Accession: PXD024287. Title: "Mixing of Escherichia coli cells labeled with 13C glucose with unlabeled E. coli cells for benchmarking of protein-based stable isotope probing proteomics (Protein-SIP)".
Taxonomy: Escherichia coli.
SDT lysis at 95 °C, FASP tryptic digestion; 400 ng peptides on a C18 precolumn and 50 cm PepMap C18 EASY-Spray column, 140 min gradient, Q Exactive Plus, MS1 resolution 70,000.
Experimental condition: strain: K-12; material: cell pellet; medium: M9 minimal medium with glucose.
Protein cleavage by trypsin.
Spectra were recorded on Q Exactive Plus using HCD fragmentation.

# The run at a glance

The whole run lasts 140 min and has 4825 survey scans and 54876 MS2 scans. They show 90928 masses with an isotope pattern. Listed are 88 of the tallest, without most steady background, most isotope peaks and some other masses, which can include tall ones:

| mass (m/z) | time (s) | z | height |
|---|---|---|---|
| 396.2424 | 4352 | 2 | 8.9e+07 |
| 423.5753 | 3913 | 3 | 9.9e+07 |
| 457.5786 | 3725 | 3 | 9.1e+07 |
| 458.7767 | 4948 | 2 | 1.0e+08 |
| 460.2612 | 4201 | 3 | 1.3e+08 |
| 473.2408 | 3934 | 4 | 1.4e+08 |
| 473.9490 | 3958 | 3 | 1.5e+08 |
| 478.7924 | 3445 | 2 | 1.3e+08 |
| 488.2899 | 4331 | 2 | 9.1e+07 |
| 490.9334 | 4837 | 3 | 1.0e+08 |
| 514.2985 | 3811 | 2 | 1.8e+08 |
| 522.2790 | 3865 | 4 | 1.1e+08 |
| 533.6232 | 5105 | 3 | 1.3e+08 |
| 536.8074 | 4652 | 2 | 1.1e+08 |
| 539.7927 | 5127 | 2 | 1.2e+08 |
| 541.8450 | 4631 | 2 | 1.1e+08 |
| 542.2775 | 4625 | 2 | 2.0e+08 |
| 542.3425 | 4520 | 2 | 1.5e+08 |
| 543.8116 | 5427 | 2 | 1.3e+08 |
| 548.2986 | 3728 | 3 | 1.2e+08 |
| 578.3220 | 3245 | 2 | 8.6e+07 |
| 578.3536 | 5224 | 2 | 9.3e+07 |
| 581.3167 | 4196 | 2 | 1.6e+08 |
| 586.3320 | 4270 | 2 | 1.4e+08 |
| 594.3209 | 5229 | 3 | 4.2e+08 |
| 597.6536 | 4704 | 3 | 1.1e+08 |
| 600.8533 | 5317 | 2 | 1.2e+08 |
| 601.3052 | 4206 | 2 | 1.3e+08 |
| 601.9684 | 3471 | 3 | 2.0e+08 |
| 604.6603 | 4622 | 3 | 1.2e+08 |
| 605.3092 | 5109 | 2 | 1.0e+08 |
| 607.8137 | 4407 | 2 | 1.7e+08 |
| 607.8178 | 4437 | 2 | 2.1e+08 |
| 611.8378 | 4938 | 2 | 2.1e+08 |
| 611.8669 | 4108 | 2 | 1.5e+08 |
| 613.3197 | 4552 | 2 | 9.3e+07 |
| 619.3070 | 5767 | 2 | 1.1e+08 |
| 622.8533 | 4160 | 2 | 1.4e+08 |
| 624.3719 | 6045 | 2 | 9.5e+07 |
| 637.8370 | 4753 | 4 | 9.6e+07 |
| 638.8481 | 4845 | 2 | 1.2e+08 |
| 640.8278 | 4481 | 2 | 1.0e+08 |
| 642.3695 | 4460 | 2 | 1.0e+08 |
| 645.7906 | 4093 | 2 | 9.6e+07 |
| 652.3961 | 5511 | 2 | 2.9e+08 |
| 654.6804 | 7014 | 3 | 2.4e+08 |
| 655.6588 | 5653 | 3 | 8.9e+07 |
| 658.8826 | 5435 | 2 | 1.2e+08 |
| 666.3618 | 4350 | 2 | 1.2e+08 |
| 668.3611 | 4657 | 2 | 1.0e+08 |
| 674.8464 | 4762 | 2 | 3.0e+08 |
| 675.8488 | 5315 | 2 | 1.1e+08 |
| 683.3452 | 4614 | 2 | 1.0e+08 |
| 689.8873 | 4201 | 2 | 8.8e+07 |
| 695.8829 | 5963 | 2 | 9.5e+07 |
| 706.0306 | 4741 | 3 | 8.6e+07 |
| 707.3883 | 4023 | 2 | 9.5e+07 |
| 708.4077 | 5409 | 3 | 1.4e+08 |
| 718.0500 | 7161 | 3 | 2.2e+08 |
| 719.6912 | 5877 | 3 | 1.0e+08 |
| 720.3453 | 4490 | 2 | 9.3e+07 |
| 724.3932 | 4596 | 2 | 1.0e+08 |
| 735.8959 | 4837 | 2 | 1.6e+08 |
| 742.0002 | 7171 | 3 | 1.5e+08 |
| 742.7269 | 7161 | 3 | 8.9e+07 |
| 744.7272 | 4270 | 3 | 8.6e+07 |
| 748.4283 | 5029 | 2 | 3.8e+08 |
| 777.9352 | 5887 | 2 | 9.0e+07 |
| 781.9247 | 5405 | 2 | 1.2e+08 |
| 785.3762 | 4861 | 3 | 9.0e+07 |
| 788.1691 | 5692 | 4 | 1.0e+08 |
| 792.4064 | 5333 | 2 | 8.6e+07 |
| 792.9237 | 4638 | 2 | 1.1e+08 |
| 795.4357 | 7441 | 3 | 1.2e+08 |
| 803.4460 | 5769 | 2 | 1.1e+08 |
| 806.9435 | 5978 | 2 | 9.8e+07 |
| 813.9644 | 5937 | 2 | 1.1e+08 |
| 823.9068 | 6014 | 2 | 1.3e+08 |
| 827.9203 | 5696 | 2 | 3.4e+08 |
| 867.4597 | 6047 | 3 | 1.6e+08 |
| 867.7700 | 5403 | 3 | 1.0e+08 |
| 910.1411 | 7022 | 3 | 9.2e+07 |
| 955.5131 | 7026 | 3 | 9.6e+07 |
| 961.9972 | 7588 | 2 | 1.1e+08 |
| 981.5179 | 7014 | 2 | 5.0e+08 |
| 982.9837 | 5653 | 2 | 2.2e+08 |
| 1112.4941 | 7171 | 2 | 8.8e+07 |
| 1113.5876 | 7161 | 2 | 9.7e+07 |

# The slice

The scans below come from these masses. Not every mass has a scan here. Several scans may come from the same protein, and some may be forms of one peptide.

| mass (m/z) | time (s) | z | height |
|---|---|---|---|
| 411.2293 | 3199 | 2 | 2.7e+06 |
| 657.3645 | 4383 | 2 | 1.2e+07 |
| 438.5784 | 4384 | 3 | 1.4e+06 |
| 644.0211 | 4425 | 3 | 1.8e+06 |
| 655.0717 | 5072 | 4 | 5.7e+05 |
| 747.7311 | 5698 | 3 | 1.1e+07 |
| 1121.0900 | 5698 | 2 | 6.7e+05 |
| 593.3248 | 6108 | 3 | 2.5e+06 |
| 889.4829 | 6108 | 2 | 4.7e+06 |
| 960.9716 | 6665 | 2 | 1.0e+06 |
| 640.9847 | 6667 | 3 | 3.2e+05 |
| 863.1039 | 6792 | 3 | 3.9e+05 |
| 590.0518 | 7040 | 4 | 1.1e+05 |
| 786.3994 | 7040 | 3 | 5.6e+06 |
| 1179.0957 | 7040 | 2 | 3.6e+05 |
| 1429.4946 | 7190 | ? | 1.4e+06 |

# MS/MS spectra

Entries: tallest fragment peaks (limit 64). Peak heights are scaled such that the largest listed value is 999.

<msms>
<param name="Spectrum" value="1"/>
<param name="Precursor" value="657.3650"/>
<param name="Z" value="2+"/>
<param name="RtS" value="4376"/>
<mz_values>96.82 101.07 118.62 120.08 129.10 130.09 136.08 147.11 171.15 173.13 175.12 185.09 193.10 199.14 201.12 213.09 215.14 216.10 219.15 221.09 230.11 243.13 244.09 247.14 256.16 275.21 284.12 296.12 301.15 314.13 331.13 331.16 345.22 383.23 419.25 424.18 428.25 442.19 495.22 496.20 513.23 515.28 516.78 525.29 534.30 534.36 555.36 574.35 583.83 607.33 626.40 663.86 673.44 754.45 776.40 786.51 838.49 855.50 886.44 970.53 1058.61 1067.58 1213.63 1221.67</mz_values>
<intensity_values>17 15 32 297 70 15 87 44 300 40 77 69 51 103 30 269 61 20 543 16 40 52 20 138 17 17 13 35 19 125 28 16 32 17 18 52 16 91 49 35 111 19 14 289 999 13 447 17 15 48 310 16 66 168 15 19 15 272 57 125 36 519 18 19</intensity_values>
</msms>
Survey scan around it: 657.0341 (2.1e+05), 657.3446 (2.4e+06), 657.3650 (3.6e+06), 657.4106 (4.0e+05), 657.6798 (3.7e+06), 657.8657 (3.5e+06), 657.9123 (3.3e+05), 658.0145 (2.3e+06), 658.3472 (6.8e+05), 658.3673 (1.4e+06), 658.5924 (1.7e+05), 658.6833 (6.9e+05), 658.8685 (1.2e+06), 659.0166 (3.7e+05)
Peaks accounted for: immonium Q at 101.07, immonium F at 120.08, y1 at 175.12, int(PD-CO) at 185.09, int(PD) at 213.09, a2 at 219.15, int(TQ) at 230.11, b2 at 247.14, int(PDT-H2O) at 296.12, int(TQA) at 301.15, int(PDT) at 314.13, y3 at 345.22, y8-H2O++ at 419.25, y8++ at 428.25, int(PDTQ) at 442.19, int(PDTQA) at 513.23, y10-H2O++ at 525.29, y10++ at 534.30, y5 at 555.36, y11++ at 583.83, y6 at 626.40, y7 at 754.45, y8 at 855.50, y9 at 970.53, y10 at 1067.58
Assignment: FVPDTQAPLGIR
Confidence in the match: confident
Not ruled out: none

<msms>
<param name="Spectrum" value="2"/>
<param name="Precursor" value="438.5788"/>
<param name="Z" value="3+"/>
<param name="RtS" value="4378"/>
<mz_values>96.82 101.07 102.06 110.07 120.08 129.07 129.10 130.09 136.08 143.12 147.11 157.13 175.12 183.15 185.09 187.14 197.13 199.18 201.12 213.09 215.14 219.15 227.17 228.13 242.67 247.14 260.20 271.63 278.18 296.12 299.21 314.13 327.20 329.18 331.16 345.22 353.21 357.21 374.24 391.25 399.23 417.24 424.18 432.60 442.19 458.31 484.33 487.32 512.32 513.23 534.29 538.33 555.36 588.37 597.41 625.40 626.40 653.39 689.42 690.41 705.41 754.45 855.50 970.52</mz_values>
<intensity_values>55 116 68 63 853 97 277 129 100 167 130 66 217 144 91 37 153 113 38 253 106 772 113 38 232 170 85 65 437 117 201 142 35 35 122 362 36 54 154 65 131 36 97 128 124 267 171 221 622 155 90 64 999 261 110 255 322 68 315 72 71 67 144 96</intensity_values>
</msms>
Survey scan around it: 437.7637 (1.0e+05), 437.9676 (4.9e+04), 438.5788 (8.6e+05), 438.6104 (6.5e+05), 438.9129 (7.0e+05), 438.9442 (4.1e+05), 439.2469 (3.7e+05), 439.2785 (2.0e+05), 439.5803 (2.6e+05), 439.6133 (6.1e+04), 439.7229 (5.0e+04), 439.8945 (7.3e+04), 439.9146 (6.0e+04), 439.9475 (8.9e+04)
The same neutral mass as scan 1, in a different charge state and at about the same time. Shared peaks include that scan's y1, y3, y5, y6, y7, y8, y9 and y10++.
Peaks accounted for: immonium Q at 101.07, immonium F at 120.08, y1 at 175.12, int(PD-CO) at 185.09, int(VP) at 197.13, int(PD) at 213.09, a2 at 219.15, b2 at 247.14, y5++ at 278.18, int(PDT-H2O) at 296.12, int(PDT) at 314.13, y3 at 345.22, int(PDTQ) at 442.19, y4 at 458.31, int(PDTQA) at 513.23, y10++ at 534.29, y5-NH3 at 538.33, y5 at 555.36, y6 at 626.40, y7 at 754.45, y8 at 855.50, y9 at 970.52
Assignment: FVPDTQAPLGIR
Confidence in the match: confident
Not ruled out: none

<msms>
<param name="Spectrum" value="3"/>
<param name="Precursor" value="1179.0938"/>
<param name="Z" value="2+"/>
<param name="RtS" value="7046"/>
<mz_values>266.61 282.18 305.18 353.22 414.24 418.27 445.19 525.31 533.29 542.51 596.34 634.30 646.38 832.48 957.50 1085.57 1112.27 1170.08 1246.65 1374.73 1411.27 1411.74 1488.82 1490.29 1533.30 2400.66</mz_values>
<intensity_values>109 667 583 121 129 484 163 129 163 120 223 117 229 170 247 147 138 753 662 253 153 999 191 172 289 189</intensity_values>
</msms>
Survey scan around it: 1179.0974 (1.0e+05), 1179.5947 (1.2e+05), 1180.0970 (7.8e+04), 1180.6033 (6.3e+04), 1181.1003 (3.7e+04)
Peaks accounted for: y3 at 305.18, int(DLKG) at 414.24, y4 at 418.27, b4 at 445.19, y5 at 533.29, y6 at 646.38, y8 at 832.48, p-H2O++ at 1170.08, y12 at 1246.65, y13 at 1374.73
Assignment: ETVDFYDLKGDLESVLDLTGK
Confidence in the match: fairly confident
Not ruled out: none

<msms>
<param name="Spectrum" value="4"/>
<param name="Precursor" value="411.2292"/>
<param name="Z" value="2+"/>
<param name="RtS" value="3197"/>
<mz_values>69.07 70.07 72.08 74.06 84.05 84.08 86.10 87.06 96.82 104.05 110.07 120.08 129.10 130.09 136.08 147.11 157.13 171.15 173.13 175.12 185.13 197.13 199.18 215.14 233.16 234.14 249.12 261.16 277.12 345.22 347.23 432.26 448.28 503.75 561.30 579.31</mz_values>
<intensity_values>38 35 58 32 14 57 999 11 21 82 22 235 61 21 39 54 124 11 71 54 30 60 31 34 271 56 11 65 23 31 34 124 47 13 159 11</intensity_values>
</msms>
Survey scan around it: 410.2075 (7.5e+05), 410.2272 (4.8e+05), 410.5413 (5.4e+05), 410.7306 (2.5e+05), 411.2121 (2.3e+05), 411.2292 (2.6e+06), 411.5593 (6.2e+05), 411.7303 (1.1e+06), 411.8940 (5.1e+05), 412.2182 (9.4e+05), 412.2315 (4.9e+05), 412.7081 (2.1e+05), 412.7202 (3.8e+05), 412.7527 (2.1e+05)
Peaks accounted for: immonium E-H2O at 84.05, immonium L/I at 86.10, immonium F at 120.08, y1 at 175.12, a2 at 233.16, int(FE-CO) at 249.12, b2 at 261.16, int(FE) at 277.12, y3 at 345.22, y4 at 432.26, y5 at 561.30
Assignment: IFESGLR
Confidence in the match: confident
Not ruled out: none

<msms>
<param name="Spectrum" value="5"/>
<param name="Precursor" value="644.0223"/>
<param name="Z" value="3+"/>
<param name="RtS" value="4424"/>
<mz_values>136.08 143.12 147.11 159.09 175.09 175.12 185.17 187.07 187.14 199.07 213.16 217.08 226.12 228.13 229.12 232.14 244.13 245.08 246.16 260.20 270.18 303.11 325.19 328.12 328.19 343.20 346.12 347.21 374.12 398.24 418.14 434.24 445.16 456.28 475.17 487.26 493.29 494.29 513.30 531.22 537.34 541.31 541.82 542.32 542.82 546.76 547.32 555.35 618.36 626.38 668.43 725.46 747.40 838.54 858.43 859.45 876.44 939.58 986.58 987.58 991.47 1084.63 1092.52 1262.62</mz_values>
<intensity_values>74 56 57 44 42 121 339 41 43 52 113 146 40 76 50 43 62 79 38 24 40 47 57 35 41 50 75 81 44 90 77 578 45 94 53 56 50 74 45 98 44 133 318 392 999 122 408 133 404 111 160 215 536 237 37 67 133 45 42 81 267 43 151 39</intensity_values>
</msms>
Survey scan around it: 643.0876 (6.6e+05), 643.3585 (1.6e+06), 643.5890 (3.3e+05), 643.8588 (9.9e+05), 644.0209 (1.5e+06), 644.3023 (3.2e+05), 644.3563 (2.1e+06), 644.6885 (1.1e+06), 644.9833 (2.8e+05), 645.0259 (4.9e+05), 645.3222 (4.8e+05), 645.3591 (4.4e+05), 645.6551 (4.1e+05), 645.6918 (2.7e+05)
Peaks accounted for: -
Assignment: unidentified

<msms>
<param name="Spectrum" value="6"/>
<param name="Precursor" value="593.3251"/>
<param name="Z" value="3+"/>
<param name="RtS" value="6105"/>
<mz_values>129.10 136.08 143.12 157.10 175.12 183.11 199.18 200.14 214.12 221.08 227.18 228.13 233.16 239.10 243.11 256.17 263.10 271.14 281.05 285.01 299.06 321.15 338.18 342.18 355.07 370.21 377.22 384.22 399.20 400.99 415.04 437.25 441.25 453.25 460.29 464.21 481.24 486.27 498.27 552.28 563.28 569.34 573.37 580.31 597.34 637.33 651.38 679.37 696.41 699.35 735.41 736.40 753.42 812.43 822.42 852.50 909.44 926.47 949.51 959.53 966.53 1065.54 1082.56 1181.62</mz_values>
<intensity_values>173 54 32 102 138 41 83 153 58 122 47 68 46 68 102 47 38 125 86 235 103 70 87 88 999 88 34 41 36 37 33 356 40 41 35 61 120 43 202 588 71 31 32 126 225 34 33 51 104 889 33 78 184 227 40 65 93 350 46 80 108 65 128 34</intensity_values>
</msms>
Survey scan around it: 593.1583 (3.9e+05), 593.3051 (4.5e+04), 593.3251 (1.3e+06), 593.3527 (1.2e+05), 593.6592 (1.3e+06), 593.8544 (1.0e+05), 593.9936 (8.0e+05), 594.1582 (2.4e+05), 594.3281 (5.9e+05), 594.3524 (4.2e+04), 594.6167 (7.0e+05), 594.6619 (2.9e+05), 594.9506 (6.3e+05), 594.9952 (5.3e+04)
Peaks accounted for: a2 at 129.10, immonium Y at 136.08, b2 at 157.10, y1 at 175.12, int(QV-CO) at 200.14, int(VN) at 214.12, int(QV) at 228.13, int(NQ) at 243.11, b3 at 256.17, int(FD) at 263.10, int(GVN) at 271.14, y2-NH3 at 321.15, y2 at 338.18, int(VNQ) at 342.18, b4 at 370.21, int(QVVG) at 384.22, int(GVNQ) at 399.20, y3 at 437.25, int(VNQV) at 441.25, b5-NH3 at 481.24, b5 at 498.27, y4 at 552.28, a6 at 569.34, b6-NH3 at 580.31, b6 at 597.34, b7-NH3 at 679.37, b7 at 696.41, y5 at 699.35, b8-H2O at 735.41, b8-NH3 at 736.40, b8 at 753.42, y6 at 812.43, b9 at 852.50, y7-NH3 at 909.44, y7 at 926.47, b10-NH3 at 949.51, b10 at 966.53, y9-NH3 at 1065.54, y9 at 1082.56, y10 at 1181.62
Assignment: VGVNQVVGVNLFDVYR
Confidence in the match: confident
Not ruled out: none

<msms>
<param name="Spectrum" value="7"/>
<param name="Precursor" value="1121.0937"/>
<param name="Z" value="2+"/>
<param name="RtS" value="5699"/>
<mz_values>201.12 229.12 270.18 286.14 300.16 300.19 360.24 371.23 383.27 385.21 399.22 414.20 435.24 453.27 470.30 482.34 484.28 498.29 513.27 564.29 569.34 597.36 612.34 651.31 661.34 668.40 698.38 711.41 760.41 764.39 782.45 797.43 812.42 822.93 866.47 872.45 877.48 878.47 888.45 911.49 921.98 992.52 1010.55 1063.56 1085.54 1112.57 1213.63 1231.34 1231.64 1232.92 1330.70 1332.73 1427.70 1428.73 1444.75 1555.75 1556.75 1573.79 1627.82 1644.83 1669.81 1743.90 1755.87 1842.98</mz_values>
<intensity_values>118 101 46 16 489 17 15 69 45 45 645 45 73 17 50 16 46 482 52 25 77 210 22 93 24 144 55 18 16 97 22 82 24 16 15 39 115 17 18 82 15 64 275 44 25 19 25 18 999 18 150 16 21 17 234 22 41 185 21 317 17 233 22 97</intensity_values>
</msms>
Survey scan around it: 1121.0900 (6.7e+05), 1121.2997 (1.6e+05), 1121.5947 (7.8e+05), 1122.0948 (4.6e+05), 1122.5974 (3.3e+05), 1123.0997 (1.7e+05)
Peaks accounted for: a2 at 201.12, b2 at 229.12, int(AVV) at 270.18, b3 at 300.16, a4 at 371.23, int(IAVV) at 383.27, b4 at 399.22, int(VAEN) at 414.20, y3 at 435.24, b5 at 498.29, y4 at 564.29, b6 at 597.36, y5 at 651.31, b7 at 668.40, y6 at 764.39, b8 at 797.43, y16++ at 872.45, y7 at 877.48, b9 at 911.49, y17++ at 921.98, y8 at 992.52, b10 at 1010.55, y9 at 1063.56, y11-H2O at 1213.63, y11 at 1231.64, y12 at 1330.70, y13 at 1444.75, y14-NH3 at 1556.75, y14 at 1573.79, y15-NH3 at 1627.82, y15 at 1644.83, y16 at 1743.90, y17 at 1842.98
Assignment: DIAVVVAENVPAADILSEC(cam)KK
Confidence in the match: confident
Not ruled out: none

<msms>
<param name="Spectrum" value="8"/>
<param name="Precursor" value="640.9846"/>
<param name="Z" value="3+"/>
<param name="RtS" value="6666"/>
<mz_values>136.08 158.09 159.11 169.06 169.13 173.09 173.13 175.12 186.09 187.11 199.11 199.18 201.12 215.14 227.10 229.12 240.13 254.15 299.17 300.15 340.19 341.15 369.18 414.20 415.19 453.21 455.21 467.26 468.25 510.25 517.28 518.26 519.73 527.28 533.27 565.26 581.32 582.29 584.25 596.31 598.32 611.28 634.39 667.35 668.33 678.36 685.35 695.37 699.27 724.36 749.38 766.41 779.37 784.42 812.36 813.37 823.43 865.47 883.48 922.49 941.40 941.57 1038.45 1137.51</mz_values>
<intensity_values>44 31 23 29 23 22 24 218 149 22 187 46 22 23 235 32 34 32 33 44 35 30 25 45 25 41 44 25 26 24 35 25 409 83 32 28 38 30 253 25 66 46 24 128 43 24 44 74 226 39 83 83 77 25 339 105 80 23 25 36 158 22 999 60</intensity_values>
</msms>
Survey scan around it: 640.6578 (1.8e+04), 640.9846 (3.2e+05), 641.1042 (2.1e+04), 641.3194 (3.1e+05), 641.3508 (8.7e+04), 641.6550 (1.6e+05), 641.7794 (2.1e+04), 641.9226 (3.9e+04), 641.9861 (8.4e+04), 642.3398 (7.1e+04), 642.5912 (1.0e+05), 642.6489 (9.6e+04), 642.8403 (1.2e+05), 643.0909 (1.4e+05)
Peaks accounted for: immonium Y at 136.08, a2 at 158.09, int(SV-CO) at 159.11, b2-NH3 at 169.06, y1 at 175.12, b2 at 186.09, int(SV) at 187.11, int(PE-CO) at 199.11, int(LD-CO) at 201.12, int(PE) at 227.10, int(LD) at 229.12, b3 at 299.17, int(DLA) at 300.15, int(PEL) at 340.19, b4 at 414.20, y3 at 453.21, int(PELD) at 455.21, b5-NH3 at 510.25, y8++ at 519.73, b5 at 527.28, y4 at 584.25, b6 at 598.32, b7-H2O at 667.35, b7-NH3 at 668.33, b7 at 685.35, y5 at 699.27, b8-H2O at 766.41, b8 at 784.42, y6 at 812.36, b9-H2O at 865.47, b9 at 883.48, y7 at 941.40, y8 at 1038.45, y9 at 1137.51
Assignment: ANLDLASVVPELDMYDR
Confidence in the match: confident
Not ruled out: none

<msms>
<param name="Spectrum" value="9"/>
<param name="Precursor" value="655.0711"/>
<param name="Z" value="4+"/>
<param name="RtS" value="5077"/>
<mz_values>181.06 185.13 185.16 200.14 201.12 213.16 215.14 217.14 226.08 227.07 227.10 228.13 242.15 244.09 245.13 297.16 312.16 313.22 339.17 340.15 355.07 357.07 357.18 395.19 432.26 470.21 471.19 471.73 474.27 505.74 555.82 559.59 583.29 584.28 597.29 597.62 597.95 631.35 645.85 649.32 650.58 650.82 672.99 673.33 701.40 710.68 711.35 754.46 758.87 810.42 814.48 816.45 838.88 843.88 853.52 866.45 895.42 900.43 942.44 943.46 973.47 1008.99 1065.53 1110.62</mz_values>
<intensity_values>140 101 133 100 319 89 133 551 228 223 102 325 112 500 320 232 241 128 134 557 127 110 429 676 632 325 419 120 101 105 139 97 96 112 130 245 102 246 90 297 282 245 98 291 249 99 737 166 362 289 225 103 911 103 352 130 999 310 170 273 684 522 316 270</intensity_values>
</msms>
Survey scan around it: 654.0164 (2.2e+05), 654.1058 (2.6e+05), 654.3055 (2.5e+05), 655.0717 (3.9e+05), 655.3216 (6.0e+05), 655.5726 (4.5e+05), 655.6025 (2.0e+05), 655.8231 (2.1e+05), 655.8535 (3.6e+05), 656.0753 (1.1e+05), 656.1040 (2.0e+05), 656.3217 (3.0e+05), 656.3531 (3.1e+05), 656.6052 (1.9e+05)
Peaks accounted for: int(LA) at 185.13, int(VI-CO) at 185.16, y2-H2O at 200.14, y2-NH3 at 201.12, int(VI) at 213.16, int(LM-CO) at 217.14, b2-H2O at 226.08, b2-NH3 at 227.07, int(NL) at 228.13, int(LAG) at 242.15, b2 at 244.09, int(LM) at 245.13, y3-H2O at 313.22, b3-H2O at 339.17, b3-NH3 at 340.15, b3 at 357.18, b4-H2O at 470.21, b4-NH3 at 471.19, y13+++ at 559.59, b5-H2O at 583.29, b5-NH3 at 584.28, y14+++ at 597.29, y14+++ isotope at 597.62, y5 at 631.35, y16+++ at 649.32, p-NH3++++ at 650.82, y17+++ at 672.99, y10++ at 673.33, y18+++ at 710.68, b7-H2O at 711.35, y12++ at 758.87, b8-H2O at 810.42, y13++ at 838.88, y14++ at 895.42, y16++ at 973.47, y17++ at 1008.99, y18++ at 1065.53
Assignment: QDLMLAGVIC(cam)GNRYEEHWNLAK
Confidence in the match: fairly confident
Not ruled out: none

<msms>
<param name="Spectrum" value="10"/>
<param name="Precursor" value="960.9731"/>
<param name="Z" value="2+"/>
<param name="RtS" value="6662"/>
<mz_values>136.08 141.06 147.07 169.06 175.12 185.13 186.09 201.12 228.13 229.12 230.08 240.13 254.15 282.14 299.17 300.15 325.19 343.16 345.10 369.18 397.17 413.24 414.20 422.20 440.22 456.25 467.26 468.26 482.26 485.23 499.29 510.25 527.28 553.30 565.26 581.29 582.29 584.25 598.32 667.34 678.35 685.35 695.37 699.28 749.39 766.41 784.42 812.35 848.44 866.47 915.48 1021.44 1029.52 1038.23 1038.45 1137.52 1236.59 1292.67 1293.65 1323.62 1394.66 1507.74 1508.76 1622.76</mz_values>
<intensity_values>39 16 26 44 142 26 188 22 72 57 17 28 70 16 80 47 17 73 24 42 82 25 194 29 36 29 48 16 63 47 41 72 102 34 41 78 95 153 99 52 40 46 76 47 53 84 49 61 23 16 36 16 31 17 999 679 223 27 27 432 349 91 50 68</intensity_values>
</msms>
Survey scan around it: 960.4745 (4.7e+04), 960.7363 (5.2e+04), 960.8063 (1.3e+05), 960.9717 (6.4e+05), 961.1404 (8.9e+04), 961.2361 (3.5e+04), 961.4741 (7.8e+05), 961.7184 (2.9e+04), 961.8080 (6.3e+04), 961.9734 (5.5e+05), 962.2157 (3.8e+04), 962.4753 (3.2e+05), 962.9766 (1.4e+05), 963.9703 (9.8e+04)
Same neutral mass as scan 8, at another charge and at about the same time. The peaks in common include scan 8's b7, b8, y1, y4, y5, y6, y8 and y9.
Peaks accounted for: immonium Y at 136.08, b2-NH3 at 169.06, y1 at 175.12, int(LA) at 185.13, b2 at 186.09, int(LD-CO) at 201.12, int(NL) at 228.13, int(LD) at 229.12, b3-NH3 at 282.14, b3 at 299.17, int(DLA) at 300.15, int(NLD) at 343.16, b4-NH3 at 397.17, int(LDLA) at 413.24, b4 at 414.20, int(NLDL) at 456.25, a5 at 499.29, b5-NH3 at 510.25, b5 at 527.28, b6-NH3 at 581.29, y4 at 584.25, b6 at 598.32, b7-H2O at 667.34, b7 at 685.35, y5 at 699.28, b8-H2O at 766.41, b8 at 784.42, y6 at 812.35, y8 at 1038.45, y9 at 1137.52, y10 at 1236.59, y11 at 1323.62, y12 at 1394.66, y13 at 1507.74, y14 at 1622.76
Assignment: ANLDLASVVPELDMYDR
Confidence in the match: confident
Not ruled out: none

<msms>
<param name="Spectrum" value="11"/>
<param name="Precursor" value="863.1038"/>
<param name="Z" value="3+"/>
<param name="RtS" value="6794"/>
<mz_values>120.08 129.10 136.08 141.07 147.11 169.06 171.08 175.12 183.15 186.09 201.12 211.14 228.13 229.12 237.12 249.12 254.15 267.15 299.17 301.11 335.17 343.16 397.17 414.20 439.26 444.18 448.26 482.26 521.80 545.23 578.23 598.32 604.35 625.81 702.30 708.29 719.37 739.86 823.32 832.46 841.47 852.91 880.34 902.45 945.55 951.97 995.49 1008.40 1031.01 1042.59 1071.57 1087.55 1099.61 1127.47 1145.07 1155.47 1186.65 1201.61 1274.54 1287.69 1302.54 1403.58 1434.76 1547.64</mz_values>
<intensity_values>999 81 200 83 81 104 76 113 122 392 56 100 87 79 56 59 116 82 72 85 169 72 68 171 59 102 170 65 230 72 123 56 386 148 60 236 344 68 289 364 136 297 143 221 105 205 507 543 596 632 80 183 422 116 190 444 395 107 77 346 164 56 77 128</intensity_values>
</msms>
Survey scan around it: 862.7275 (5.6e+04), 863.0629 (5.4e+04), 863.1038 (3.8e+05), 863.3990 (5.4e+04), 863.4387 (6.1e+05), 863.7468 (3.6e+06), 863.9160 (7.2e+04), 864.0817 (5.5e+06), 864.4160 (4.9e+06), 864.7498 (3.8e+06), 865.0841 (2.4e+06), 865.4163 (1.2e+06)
Against scan 8, the neutral mass is about 666.36 Da heavier. The peaks in common include that scan's b2, b3, b4, b6 and y1. Shifted by that mass, divided by the ion's charge: that scan's y8++ to 852.91 (y13++ here).
Peaks accounted for: immonium Y at 136.08, b2-NH3 at 169.06, y1 at 175.12, b2 at 186.09, b3 at 299.17, int(NLD) at 343.16, b4-NH3 at 397.17, b4 at 414.20, int(VPEL) at 439.26, b6 at 598.32, y9++ at 625.81, y11++ at 739.86, y6 at 841.47, y13++ at 852.91, y14++ at 902.45, y16++ at 995.49, y17++ at 1031.01, y18++ at 1087.55, y19++ at 1145.07, y20++ at 1201.61
Assignment: ANLDLASVVPELDMYDRNWPIR
Confidence in the match: confident
Not ruled out: none

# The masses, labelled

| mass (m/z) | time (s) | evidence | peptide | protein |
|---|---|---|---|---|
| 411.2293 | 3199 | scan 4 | IFESGLR | pheT |
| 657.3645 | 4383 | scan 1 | FVPDTQAPLGIR | pheT |
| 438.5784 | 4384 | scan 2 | FVPDTQAPLGIR | pheT |
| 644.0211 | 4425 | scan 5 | no label | - |
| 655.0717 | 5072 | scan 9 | QDLMLAGVIC(cam)GNRYEEHWNLAK | pheT |
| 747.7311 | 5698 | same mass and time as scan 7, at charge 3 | DIAVVVAENVPAADILSEC(cam)KK | pheT |
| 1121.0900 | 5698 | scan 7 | DIAVVVAENVPAADILSEC(cam)KK | pheT |
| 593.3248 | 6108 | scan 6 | VGVNQVVGVNLFDVYR | pheT |
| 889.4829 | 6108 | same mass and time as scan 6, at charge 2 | VGVNQVVGVNLFDVYR | pheT |
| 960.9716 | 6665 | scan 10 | ANLDLASVVPELDMYDR | glgC |
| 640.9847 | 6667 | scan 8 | ANLDLASVVPELDMYDR | glgC |
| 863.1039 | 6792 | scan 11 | ANLDLASVVPELDMYDRNWPIR | glgC |
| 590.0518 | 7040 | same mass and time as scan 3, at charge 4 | ETVDFYDLKGDLESVLDLTGK | pheT |
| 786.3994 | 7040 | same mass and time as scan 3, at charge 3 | ETVDFYDLKGDLESVLDLTGK | pheT |
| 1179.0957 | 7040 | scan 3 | ETVDFYDLKGDLESVLDLTGK | pheT |
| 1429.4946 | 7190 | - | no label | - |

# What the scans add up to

- Scans 1, 2, 3, 4, 6, 7 and 9: 6 peptides of Phenylalanine--tRNA ligase beta subunit (pheT, Q8XE32). These scans cover residues 569-630 and 709-745 of its 795 residues.
- Scans 8, 10 and 11: 2 peptides of Glucose-1-phosphate adenylyltransferase (glgC, P0A6V3). These scans cover residues 286-307 of its 431 residues.